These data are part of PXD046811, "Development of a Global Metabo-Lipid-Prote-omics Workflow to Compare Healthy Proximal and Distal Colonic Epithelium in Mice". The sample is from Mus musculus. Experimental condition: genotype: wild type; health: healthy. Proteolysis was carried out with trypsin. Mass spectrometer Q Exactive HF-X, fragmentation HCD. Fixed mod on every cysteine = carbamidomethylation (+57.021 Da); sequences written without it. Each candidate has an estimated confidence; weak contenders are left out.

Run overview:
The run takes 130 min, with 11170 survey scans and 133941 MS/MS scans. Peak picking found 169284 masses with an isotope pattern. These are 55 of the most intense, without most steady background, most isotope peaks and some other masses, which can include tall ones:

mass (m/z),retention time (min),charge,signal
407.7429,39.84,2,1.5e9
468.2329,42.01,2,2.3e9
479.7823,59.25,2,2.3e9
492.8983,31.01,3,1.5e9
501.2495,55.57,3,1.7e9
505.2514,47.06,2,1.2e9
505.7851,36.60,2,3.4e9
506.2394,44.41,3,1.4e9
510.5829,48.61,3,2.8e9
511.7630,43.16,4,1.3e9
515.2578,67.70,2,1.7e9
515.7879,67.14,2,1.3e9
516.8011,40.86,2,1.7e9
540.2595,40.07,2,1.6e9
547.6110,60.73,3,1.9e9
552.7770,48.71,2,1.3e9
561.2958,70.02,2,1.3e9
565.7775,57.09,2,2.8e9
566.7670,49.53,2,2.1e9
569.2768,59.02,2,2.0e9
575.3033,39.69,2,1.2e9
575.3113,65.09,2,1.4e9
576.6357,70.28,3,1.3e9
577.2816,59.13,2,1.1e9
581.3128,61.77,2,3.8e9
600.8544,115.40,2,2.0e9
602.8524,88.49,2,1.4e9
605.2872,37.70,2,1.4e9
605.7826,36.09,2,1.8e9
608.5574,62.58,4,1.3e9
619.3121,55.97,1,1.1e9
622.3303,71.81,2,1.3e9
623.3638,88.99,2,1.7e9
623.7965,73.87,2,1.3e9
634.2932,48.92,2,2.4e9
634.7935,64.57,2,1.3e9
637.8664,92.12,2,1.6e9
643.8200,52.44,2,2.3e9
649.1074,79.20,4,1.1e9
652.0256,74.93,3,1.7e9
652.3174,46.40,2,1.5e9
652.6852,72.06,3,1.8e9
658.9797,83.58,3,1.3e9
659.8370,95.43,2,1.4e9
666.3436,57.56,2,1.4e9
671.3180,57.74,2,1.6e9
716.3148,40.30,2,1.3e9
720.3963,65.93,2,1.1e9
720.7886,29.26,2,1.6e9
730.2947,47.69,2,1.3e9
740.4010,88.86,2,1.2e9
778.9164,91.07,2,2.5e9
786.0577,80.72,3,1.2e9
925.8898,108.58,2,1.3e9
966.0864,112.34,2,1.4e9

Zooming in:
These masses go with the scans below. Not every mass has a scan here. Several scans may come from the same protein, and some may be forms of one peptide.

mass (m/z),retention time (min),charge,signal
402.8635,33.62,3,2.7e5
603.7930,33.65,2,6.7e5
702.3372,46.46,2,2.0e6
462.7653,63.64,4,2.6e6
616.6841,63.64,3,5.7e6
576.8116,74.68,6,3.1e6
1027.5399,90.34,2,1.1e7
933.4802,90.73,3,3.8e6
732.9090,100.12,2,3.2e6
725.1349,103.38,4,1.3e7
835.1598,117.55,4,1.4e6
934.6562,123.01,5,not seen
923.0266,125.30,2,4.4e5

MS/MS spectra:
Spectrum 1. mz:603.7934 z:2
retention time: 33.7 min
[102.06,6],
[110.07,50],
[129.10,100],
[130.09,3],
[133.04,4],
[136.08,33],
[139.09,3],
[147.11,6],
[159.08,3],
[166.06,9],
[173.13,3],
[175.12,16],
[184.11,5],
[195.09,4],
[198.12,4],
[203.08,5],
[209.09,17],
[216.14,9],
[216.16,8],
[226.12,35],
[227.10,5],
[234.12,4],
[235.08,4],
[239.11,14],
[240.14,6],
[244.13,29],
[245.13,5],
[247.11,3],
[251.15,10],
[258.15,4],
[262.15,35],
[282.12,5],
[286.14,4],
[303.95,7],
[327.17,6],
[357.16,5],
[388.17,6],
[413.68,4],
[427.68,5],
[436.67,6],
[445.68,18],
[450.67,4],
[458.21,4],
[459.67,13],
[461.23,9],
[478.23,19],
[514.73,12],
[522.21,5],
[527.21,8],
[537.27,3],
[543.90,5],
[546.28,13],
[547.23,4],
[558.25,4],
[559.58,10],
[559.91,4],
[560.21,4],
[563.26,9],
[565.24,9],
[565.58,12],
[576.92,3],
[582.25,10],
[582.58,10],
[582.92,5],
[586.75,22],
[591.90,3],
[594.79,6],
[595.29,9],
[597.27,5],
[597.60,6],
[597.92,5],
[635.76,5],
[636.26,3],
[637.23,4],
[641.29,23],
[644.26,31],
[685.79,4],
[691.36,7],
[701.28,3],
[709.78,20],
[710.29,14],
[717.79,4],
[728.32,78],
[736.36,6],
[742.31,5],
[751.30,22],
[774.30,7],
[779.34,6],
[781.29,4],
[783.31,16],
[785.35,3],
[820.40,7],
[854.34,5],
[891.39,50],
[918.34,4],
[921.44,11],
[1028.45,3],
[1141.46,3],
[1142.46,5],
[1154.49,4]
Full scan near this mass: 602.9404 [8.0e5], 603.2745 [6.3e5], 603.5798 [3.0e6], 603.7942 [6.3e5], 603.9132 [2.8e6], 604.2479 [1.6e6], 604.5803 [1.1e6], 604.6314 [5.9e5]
Identified fragments: [(175.12, "y1"), (546.28, "y9++"), (921.44, "y7"), (595.29, "parent-H2O++ iso1"), (563.26, "y4"), (461.23, "y7++"), (691.36, "y5"), (820.40, "y6"), (102.06, "imm. E"), (594.79, "parent-H2O++"), (258.15, "a3"), (133.04, "imm. C(cam)"), (286.14, "b3"), (537.27, "y9-H2O++")]
Rank 1: DGLTEKECVR
How sure: 0.90

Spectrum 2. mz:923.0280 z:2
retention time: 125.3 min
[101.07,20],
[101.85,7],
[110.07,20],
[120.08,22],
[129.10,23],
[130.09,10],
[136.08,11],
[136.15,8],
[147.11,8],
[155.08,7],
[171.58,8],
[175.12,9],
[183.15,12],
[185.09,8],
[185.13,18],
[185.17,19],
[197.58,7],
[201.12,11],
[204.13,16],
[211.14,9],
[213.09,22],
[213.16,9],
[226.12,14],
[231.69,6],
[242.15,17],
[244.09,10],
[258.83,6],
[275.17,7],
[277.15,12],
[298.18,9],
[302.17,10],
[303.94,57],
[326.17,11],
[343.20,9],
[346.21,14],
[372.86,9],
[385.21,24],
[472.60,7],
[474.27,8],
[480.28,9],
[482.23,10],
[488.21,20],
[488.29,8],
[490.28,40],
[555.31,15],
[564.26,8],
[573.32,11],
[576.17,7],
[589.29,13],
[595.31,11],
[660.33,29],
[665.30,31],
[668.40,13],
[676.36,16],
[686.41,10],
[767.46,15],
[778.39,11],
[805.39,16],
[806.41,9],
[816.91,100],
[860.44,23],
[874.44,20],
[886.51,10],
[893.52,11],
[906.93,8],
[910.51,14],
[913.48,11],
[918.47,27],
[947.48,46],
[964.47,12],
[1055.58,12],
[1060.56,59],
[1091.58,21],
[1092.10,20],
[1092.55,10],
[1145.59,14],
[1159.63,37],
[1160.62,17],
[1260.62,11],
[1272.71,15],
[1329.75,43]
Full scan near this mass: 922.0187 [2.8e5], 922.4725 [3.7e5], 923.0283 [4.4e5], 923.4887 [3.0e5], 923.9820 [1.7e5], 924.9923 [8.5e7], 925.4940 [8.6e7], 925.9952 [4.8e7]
Identified fragments: [(1060.56, "y11"), (947.48, "y10"), (1329.75, "y14"), (1159.63, "y12"), (660.33, "y7"), (385.21, "b4-H2O"), (860.44, "y9"), (129.10, "y1-H2O"), (101.07, "imm. Q"), (204.13, "y2"), (1272.71, "y13"), (555.31, "b6-H2O"), (767.46, "b8-H2O"), (346.21, "y4"), (589.29, "y6"), (668.40, "b7-H2O"), (573.32, "b6"), (201.12, "b2"), (686.41, "b7"), (302.17, "b3"), (130.09, "y1-NH3"), (147.11, "y1"), (474.27, "y5"), (275.17, "y3")]
Rank 1: SLTTLGLVISSLADQAAGK
How sure: 0.90

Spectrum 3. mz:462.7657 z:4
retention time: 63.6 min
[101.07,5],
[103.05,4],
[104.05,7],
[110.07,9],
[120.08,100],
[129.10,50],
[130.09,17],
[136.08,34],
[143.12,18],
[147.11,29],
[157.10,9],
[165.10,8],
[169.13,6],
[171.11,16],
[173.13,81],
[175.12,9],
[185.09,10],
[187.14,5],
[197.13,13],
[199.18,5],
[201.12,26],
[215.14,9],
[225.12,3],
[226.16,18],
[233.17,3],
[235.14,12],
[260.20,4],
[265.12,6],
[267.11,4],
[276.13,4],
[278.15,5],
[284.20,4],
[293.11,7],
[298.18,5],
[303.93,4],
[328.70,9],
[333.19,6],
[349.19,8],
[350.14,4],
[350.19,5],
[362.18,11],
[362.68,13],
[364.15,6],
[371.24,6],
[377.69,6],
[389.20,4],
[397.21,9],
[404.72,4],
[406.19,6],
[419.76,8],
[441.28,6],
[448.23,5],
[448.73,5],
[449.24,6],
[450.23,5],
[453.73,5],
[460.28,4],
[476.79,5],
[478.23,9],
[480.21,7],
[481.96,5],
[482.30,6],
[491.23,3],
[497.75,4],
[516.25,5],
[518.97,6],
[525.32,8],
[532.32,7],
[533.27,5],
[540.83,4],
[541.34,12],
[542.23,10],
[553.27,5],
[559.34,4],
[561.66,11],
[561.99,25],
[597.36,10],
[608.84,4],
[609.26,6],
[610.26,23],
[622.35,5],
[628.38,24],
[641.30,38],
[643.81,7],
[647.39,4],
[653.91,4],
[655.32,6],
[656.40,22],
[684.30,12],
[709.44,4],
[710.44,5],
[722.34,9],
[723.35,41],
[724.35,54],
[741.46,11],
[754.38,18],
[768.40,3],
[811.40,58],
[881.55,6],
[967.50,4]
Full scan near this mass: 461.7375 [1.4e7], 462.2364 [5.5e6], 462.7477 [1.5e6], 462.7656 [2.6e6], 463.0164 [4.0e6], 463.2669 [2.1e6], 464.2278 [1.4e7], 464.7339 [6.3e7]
Identified fragments: [(120.08, "imm. F"), (129.10, "y1-H2O"), (147.11, "y1"), (656.40, "y6"), (130.09, "y1-NH3"), (597.36, "y11++"), (542.23, "b4"), (397.21, "int(PVEA)"), (328.70, "y6++"), (110.07, "imm. H"), (532.32, "y10-NH3++"), (482.30, "y13+++ iso1"), (881.55, "y8"), (655.32, "b5"), (441.28, "y8++"), (448.73, "b7++"), (101.07, "imm. Q"), (476.79, "y9++"), (481.96, "y13+++"), (540.83, "y10++"), (460.28, "y4"), (260.20, "y2"), (276.13, "b2"), (653.91, "y12++"), (967.50, "b8"), (559.34, "y5"), (768.40, "b6")]
Rank 1: FQEHIIQAPKPVEAIK
How sure: 0.99
Likely co-fragmented peptide: LGIYEAMK (2+, m/z 462.75): b2 171.11, y2 278.15, b3 284.20, y3 349.19, y4 478.23, y5 641.30, y6 754.38, y7 811.40

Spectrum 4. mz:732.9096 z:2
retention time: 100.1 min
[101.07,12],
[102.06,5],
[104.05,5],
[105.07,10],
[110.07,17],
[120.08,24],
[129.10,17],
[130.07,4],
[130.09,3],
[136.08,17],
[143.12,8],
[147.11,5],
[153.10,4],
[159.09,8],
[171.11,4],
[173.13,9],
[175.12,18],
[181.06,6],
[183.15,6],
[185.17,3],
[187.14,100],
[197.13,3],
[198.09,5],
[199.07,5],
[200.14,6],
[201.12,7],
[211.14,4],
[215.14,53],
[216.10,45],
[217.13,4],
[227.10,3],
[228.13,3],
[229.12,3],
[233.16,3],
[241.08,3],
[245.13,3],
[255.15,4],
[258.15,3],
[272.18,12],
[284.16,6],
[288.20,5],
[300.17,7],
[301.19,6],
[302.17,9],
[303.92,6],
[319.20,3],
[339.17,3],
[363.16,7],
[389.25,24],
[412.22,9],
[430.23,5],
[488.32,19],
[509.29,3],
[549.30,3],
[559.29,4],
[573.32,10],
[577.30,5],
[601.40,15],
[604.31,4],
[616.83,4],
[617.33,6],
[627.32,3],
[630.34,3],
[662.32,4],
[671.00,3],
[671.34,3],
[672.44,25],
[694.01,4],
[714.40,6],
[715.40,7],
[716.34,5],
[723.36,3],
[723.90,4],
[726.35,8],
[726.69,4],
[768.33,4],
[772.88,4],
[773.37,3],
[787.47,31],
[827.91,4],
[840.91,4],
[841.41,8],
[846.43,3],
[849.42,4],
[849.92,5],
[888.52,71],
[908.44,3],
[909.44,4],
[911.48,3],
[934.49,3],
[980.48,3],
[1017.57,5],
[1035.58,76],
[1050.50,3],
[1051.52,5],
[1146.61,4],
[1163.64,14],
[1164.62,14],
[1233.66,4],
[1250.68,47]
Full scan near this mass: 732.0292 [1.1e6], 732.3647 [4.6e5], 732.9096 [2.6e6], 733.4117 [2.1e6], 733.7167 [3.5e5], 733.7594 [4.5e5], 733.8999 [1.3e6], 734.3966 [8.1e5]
Identified fragments: [(187.14, "a2"), (1035.58, "y9"), (888.52, "y8"), (215.14, "b2"), (1250.68, "y11"), (216.10, "int(SQ)"), (787.47, "y7"), (672.44, "y6"), (389.25, "y3"), (120.08, "imm. F"), (488.32, "y4"), (175.12, "y1"), (601.40, "y5"), (1163.64, "y10"), (101.07, "imm. Q"), (573.32, "y10-H2O++"), (173.13, "int(LS-CO)"), (412.22, "b4-H2O"), (302.17, "b3"), (201.12, "int(LS)"), (363.16, "int(SQF)"), (284.16, "b3-H2O"), (617.33, "y11-NH3++"), (1017.57, "y9-H2O"), (577.30, "b5"), (288.20, "y2"), (430.23, "b4"), (198.09, "int(SQ-H2O)"), (1233.66, "y11-NH3"), (723.90, "parent-H2O++"), (1146.61, "y10-NH3"), (616.83, "y11-H2O++"), (559.29, "b5-H2O"), (509.29, "y9-H2O++"), (549.30, "a5"), (197.13, "b2-H2O")]
Rank 1: TLSQFTDALVTIR
How sure: 0.99

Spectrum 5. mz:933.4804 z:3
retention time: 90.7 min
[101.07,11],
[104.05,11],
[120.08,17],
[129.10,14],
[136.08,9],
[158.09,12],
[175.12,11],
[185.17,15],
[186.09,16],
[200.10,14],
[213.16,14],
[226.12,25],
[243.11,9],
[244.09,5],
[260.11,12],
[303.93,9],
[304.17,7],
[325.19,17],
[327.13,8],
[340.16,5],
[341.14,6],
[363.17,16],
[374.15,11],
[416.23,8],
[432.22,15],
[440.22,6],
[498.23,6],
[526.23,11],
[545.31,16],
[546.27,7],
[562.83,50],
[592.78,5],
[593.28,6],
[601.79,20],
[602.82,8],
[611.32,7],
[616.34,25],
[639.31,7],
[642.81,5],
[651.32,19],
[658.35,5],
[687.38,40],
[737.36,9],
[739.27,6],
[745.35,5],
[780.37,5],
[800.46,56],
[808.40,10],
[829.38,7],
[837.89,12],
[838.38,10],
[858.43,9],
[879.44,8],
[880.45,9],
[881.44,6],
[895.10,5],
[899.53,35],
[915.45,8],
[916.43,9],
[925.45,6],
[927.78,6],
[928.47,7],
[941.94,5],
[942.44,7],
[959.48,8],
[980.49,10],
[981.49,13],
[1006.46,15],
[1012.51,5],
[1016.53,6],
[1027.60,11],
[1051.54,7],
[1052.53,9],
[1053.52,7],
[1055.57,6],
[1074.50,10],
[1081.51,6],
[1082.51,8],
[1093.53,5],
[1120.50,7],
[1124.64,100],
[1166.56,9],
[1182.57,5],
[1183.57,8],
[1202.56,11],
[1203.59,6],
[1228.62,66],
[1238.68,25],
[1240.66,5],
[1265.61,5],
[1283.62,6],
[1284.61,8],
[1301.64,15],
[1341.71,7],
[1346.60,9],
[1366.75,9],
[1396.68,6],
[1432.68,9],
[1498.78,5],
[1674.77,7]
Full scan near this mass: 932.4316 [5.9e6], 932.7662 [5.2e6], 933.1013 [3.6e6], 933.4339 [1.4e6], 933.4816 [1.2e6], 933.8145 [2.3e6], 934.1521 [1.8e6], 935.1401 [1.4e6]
Identified fragments: [(1124.64, "y10"), (800.46, "y7"), (562.83, "y10++"), (687.38, "y6"), (899.53, "y8"), (616.34, "y5"), (226.12, "int(PQ)"), (1238.68, "y11"), (601.79, "b11++"), (651.32, "b12++"), (325.19, "int(PQV)"), (545.31, "y4"), (186.09, "b2"), (1301.64, "b12"), (185.17, "int(VL-CO)"), (432.22, "y3"), (213.16, "int(VL)"), (158.09, "a2"), (837.89, "b15++"), (260.11, "int(MQ)"), (101.07, "imm. Q"), (175.12, "y1"), (374.15, "int(MQN)"), (1027.60, "y9"), (1202.56, "b11"), (104.05, "imm. M"), (1074.50, "b10"), (243.11, "int(QN)"), (1366.75, "y12"), (858.43, "b8"), (1432.68, "b13"), (959.48, "b9"), (1284.61, "b12-NH3"), (942.44, "b17-NH3++ iso1"), (829.38, "b15-NH3++"), (304.17, "y2"), (1674.77, "b15"), (593.28, "b11-NH3++"), (1283.62, "b12-H2O"), (244.09, "int(DQ)"), (592.78, "b11-H2O++"), (340.16, "int(QNP)"), (941.94, "b17-NH3++"), (642.81, "b12-NH3++"), (745.35, "b7")]
Rank 1: NASNTEKLTDQVMQNPQVLAALQER
How sure: 0.99

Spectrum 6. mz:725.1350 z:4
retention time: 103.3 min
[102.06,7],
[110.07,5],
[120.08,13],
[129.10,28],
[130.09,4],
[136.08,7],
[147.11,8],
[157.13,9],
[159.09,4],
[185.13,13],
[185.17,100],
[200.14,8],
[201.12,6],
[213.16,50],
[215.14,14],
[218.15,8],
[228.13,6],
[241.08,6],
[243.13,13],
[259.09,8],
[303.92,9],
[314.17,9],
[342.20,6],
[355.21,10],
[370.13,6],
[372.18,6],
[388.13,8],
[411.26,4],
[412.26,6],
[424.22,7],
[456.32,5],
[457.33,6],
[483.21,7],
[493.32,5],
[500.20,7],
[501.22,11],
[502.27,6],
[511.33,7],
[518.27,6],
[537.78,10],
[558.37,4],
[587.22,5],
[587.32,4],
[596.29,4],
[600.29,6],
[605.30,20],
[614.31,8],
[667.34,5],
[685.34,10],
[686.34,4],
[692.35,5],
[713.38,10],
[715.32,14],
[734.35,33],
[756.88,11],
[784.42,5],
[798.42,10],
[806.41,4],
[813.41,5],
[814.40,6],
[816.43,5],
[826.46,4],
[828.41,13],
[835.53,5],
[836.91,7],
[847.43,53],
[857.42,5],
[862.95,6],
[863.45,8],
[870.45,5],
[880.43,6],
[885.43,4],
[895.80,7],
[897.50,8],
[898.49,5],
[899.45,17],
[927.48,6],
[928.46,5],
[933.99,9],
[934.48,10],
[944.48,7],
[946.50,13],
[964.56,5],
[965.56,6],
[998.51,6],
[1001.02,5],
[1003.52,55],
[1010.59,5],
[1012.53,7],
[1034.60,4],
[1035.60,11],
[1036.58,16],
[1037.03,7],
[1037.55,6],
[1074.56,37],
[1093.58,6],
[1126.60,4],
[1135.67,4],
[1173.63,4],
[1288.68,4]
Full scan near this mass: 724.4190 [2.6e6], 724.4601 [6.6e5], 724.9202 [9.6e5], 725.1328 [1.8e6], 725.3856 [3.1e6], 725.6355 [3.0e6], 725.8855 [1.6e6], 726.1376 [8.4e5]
Identified fragments: [(185.17, "a2"), (1003.52, "y9"), (847.43, "y7"), (213.16, "b2"), (1074.56, "y10"), (734.35, "y6"), (129.10, "y1-H2O"), (605.30, "y5"), (215.14, "int(LE-CO)"), (185.13, "int(LA)"), (243.13, "int(LE)"), (828.41, "y16-NH3++"), (946.50, "y8"), (501.22, "int(LEEE)"), (713.38, "b6"), (537.78, "y10++"), (355.21, "y3"), (157.13, "int(LA-CO)"), (259.09, "int(EE)"), (388.13, "int(EEE)"), (147.11, "y1"), (218.15, "y2"), (200.14, "y2-H2O"), (897.50, "b8"), (863.45, "b16++ iso1"), (500.20, "int(PSAED)"), (944.48, "y18++"), (102.06, "imm. E"), (836.91, "y16++"), (895.80, "y25+++"), (424.22, "y7++"), (136.08, "imm. Y"), (880.43, "y17++"), (228.13, "int(VAG)"), (372.18, "int(LEE)"), (862.95, "b16++"), (241.08, "int(EE-H2O)"), (502.27, "y9++"), (201.12, "y2-NH3"), (370.13, "int(EEE-H2O)"), (518.27, "y4"), (342.20, "b3"), (600.29, "b5"), (110.07, "imm. H"), (1001.02, "y19++"), (1010.59, "b9"), (826.46, "b7"), (130.09, "y1-NH3"), (1173.63, "y11"), (587.32, "y11++")]
Rank 1: VLEEELLALKSPSAEDVAGVLESYHAK
How sure: 0.99

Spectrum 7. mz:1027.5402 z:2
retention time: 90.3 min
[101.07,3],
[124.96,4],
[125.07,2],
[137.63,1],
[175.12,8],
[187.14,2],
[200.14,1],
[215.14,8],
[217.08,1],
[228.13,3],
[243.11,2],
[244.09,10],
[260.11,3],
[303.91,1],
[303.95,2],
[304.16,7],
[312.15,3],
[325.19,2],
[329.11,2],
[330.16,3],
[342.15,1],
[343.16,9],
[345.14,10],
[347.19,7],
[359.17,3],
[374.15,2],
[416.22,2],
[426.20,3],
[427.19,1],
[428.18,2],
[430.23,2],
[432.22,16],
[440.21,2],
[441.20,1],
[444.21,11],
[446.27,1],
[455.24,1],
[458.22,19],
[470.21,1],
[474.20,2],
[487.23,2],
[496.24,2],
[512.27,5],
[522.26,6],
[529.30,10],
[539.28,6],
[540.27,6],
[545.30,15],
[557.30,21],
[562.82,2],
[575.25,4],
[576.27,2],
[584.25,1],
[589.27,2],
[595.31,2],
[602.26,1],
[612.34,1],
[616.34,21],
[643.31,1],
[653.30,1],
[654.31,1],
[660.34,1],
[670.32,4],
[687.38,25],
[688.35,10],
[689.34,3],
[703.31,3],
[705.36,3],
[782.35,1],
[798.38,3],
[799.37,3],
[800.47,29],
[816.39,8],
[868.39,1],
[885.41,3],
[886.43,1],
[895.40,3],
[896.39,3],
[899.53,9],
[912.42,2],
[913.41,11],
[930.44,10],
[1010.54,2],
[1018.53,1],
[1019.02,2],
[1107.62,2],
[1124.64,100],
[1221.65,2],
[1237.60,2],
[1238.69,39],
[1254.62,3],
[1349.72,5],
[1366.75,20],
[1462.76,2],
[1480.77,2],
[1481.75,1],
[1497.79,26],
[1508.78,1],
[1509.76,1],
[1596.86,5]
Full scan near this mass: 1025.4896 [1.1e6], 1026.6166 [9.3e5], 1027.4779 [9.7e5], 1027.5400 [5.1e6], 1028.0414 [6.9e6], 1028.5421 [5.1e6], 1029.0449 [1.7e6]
Against scan 5, this peptide measures about 744.35 Da lighter. Shared peaks include scan 5's y5, y6, y7, y8, y10, y10++, y11 and y12. Shifted by that mass: scan 5's b12 to 557.30 (b5 here).
Identified fragments: [(1124.64, "y10"), (1238.69, "y11"), (800.47, "y7"), (1497.79, "y13"), (687.38, "y6"), (616.34, "y5"), (557.30, "b5"), (1366.75, "y12"), (458.22, "b4"), (432.22, "y3"), (545.30, "y4"), (444.21, "int(TDQV)"), (913.41, "b8-NH3"), (244.09, "int(DQ)"), (345.14, "int(TDQ)"), (529.30, "a5"), (930.44, "b8"), (899.53, "y8"), (343.16, "int(DQV)"), (816.39, "b7"), (215.14, "b2"), (175.12, "y1"), (304.16, "y2"), (539.28, "b5-H2O"), (540.27, "b5-NH3"), (1596.86, "y14"), (670.32, "b6-H2O"), (799.37, "b7-NH3"), (330.16, "b3"), (359.17, "int(QVM)"), (228.13, "int(QV)"), (101.07, "imm. Q"), (260.11, "int(MQ)"), (312.15, "b3-H2O"), (798.38, "b7-H2O"), (1254.62, "b11"), (912.42, "b8-H2O"), (440.21, "b4-H2O"), (374.15, "int(MQN)"), (1107.62, "y10-NH3"), (187.14, "a2"), (430.23, "a4"), (1237.60, "b11-NH3"), (1019.02, "parent-NH3++"), (487.23, "int(QVMQ)"), (1480.77, "y13-NH3"), (562.82, "y10++"), (1221.65, "y11-NH3"), (243.11, "int(QN)"), (325.19, "int(PQV)"), (1509.76, "b14"), (441.20, "b4-NH3"), (200.14, "int(QV-CO)"), (217.08, "int(TD)"), (1018.53, "parent-H2O++")]
Rank 1: LTDQVMQNPQVLAALQER
How sure: 0.99

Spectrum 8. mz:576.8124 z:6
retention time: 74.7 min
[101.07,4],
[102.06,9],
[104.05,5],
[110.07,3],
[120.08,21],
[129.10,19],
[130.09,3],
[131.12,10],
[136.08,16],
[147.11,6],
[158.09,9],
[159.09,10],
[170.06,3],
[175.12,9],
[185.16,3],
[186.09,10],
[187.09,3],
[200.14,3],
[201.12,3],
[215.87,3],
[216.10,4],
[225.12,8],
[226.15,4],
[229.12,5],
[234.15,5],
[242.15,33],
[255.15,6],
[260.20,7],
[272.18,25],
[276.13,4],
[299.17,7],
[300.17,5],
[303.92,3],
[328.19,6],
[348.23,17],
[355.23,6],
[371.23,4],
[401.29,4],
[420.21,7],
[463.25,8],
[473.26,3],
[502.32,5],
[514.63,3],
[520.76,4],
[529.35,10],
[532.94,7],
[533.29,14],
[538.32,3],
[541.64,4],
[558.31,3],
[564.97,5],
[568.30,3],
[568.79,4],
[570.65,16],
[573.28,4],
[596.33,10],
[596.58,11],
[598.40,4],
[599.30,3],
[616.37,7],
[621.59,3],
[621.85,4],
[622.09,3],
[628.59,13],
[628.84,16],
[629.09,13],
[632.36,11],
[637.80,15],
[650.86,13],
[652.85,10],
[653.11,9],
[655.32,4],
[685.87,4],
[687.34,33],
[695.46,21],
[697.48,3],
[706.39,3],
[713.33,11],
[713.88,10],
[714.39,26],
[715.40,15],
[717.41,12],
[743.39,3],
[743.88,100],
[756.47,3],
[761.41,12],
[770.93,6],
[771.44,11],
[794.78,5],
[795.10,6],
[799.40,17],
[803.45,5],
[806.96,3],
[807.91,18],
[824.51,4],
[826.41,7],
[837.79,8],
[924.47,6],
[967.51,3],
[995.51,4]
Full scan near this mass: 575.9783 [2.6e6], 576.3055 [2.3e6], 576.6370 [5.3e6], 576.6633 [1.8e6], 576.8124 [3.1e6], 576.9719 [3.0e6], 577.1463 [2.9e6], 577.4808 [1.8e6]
Compared with scan 3, the neutral mass is about 1607.80 Da heavier. Recurring here: scan 3's b2, b5, b8, y1 and y2.
Identified fragments: [(687.34, "y12++"), (120.08, "imm. F"), (129.10, "y1-H2O"), (717.41, "y6"), (102.06, "imm. E"), (837.79, "b22+++"), (616.37, "y5"), (260.20, "y2"), (147.11, "y1"), (300.17, "y5-NH3++"), (104.05, "imm. M"), (502.32, "y4"), (794.78, "b21+++"), (276.13, "b2"), (371.23, "y3-H2O"), (101.07, "imm. Q"), (655.32, "b5"), (967.51, "b8"), (110.07, "imm. H"), (130.09, "y1-NH3"), (473.26, "y8++")]
Rank 1: FQEHIIQAPKPVEAIKRPSPDEPMTNLELK
How sure: 0.90
Likely co-fragmented peptide: FKQISQAYEVLADSK (3+, m/z 576.30): y2 234.15, y4 420.21, y6 632.36, y7 761.41, y8 924.47, y9 995.51

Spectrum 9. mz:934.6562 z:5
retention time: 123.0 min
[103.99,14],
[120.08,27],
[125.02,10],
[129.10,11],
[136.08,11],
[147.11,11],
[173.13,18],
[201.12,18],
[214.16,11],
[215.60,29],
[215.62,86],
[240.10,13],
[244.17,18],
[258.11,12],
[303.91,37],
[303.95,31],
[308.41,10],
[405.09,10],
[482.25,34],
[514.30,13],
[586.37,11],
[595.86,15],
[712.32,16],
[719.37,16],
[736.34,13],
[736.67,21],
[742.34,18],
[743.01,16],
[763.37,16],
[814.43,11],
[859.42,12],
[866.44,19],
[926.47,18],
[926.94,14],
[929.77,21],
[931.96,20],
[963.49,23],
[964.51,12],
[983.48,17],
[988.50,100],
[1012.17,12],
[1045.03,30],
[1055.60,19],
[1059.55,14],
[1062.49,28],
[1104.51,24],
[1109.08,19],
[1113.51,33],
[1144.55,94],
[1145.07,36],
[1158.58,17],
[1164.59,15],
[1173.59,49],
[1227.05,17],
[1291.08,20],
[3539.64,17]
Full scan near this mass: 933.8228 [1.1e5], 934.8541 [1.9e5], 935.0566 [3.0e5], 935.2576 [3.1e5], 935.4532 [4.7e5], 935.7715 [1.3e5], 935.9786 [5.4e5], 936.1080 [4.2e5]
Identified fragments: [(988.50, "y17++"), (1173.59, "y20++"), (482.25, "y8++"), (1045.03, "y18++"), (1062.49, "b18++"), (120.08, "imm. F"), (1104.51, "b19-NH3++"), (963.49, "y8"), (1291.08, "b22++"), (931.96, "y16++"), (1109.08, "y19++"), (866.44, "y7"), (201.12, "b2"), (173.13, "a2"), (742.34, "b19+++"), (1227.05, "b21++"), (719.37, "b6"), (1164.59, "y20-H2O++"), (147.11, "y1"), (129.10, "y1-H2O")]
Rank 1: SIIFEEHMDKINSCFSANTVEQIIENLRQDGSPFAIEQMK
How sure: 0.90

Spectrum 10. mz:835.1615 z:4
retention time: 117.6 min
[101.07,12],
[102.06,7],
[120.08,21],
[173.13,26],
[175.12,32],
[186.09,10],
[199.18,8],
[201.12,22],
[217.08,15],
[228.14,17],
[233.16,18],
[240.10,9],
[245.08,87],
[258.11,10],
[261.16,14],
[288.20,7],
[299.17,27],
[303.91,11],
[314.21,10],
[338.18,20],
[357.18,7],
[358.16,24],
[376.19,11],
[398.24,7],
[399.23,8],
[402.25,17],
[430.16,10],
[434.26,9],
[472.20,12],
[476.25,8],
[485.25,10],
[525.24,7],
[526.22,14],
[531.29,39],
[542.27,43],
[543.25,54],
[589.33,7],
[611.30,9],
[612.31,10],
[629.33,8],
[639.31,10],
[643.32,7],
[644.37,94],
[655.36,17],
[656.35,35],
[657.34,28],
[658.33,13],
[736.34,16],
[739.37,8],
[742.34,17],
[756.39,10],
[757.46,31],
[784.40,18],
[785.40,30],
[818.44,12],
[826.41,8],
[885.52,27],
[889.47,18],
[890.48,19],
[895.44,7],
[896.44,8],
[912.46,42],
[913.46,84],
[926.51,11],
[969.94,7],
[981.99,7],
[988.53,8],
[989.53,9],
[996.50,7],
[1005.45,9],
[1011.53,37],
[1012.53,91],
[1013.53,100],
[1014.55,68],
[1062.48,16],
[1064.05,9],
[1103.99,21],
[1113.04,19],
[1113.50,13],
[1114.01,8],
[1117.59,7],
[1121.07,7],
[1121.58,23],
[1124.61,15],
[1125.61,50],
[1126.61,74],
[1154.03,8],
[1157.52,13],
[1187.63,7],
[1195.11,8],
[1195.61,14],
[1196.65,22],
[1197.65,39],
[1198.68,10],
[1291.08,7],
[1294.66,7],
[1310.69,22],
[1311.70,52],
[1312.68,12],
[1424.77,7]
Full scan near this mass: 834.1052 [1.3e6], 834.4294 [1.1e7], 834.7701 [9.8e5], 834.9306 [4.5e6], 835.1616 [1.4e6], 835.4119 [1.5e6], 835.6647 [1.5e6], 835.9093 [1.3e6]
Compared with scan 9, the neutral mass is about 1331.63 Da lighter. Shared peaks include that scan's b2, b18++, b19+++ and b22++.
Identified fragments: [(644.37, "y5"), (1014.55, "y8"), (1311.70, "y11-NH3"), (531.29, "y4"), (1197.65, "y10-NH3"), (656.35, "y11-NH3++"), (175.12, "y1"), (757.46, "y6"), (885.52, "y7"), (173.13, "a2"), (1310.69, "y11-H2O"), (1196.65, "y10-H2O"), (201.12, "b2"), (1103.99, "b19-H2O++"), (120.08, "imm. F"), (784.40, "y20+++"), (742.34, "b19+++"), (402.25, "y3"), (1062.48, "b18++"), (101.07, "imm. Q"), (314.21, "b3"), (434.26, "y7-H2O++"), (1005.45, "b17++"), (1154.03, "b20-NH3++"), (102.06, "imm. E"), (357.18, "int(VEQ)"), (1291.08, "b22++"), (969.94, "b16++"), (288.20, "y2")]
Rank 1: SIIFEEHMDKINSCFSANTVEQIIENLR
How sure: 0.99
Likely co-fragmented peptide: DEINALVQELGFYR (2+, m/z 833.93): b2 245.08, y2 338.18, b3 358.16, b4 472.20, y3 485.25, y4 542.27, y5 655.36, y7 912.46, y8 1011.53, y9 1124.61

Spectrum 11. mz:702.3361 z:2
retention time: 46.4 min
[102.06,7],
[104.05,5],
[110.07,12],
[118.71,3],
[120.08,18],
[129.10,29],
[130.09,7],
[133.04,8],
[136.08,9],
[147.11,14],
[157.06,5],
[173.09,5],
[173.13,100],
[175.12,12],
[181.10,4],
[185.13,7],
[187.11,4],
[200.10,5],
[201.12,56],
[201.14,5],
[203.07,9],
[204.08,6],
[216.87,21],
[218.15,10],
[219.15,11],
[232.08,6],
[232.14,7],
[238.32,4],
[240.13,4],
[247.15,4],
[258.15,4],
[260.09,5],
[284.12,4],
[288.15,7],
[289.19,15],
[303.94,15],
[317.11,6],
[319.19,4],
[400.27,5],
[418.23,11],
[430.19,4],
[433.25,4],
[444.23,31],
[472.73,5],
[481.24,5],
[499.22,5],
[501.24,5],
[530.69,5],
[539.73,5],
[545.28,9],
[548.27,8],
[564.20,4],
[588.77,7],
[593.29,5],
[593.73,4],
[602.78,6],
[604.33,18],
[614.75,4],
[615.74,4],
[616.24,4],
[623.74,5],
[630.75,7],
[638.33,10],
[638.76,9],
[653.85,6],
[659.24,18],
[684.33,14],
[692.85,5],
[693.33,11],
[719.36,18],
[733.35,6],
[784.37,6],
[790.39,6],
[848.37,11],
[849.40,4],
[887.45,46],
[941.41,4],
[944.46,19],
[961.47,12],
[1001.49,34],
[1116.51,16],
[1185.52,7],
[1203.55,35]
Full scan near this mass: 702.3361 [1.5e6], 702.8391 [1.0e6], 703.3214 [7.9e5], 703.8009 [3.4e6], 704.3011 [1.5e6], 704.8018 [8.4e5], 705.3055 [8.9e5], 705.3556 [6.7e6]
Identified fragments: [(173.13, "a2"), (201.12, "b2"), (887.45, "y9"), (1203.55, "y13"), (1001.49, "y11"), (444.23, "y9++"), (129.10, "y1-H2O"), (944.46, "y10"), (604.33, "y6"), (719.36, "y7"), (1116.51, "y12"), (289.19, "y3"), (147.11, "y1"), (693.33, "parent-H2O++"), (418.23, "y4"), (218.15, "y2"), (203.07, "int(SD)"), (102.06, "imm. E"), (130.09, "y1-NH3"), (1185.52, "y13-H2O"), (288.15, "b3"), (317.11, "int(SDGG)"), (790.39, "y8"), (472.73, "y10++"), (260.09, "int(SDG)"), (501.24, "y11++"), (499.22, "b6-H2O"), (187.11, "int(SV)"), (284.12, "int(PAD)")]
Rank 1: SLSDGGPADSVEAAK
How sure: 0.99

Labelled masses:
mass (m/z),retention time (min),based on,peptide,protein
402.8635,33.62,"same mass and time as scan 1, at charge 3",DGLTEKECVR,Dnmt1
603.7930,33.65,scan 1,DGLTEKECVR,Dnmt1
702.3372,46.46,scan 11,SLSDGGPADSVEAAK,Nap1l4
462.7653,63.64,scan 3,FQEHIIQAPKPVEAIK,Chordc1
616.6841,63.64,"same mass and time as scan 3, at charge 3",FQEHIIQAPKPVEAIK,Chordc1
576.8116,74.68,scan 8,FQEHIIQAPKPVEAIKRPSPDEPMTNLELK,Chordc1
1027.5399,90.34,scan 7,LTDQVMQNPQVLAALQER,Nap1l4
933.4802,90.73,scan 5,NASNTEKLTDQVMQNPQVLAALQER,Nap1l4
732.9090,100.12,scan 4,TLSQFTDALVTIR,Pdk2
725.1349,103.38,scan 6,VLEEELLALKSPSAEDVAGVLESYHAK,Hibch
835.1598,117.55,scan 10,SIIFEEHMDKINSCFSANTVEQIIENLR,Hibch
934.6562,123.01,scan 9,SIIFEEHMDKINSCFSANTVEQIIENLRQDGSPFAIEQMK,Hibch
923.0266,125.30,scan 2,SLTTLGLVISSLADQAAGK,Kif13a

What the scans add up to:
- Scans 3 and 8: 2 peptides of Cysteine and histidine-rich domain-containing protein 1 (Chordc1, Q9D1P4). These scans cover residues 92-121 of its 331 residues.
- Scans 5, 7 and 11: 3 peptides of Nucleosome assembly protein 1-like 4 (Nap1l4, Q78ZA7). These scans cover residues 5-44 of its 375 residues.
- Scans 6, 9 and 10: 3 peptides of 3-hydroxyisobutyryl-CoA hydrolase, mitochondrial (Hibch, Q8QZS1). These scans cover residues 223-249 and 257-296 of its 385 residues.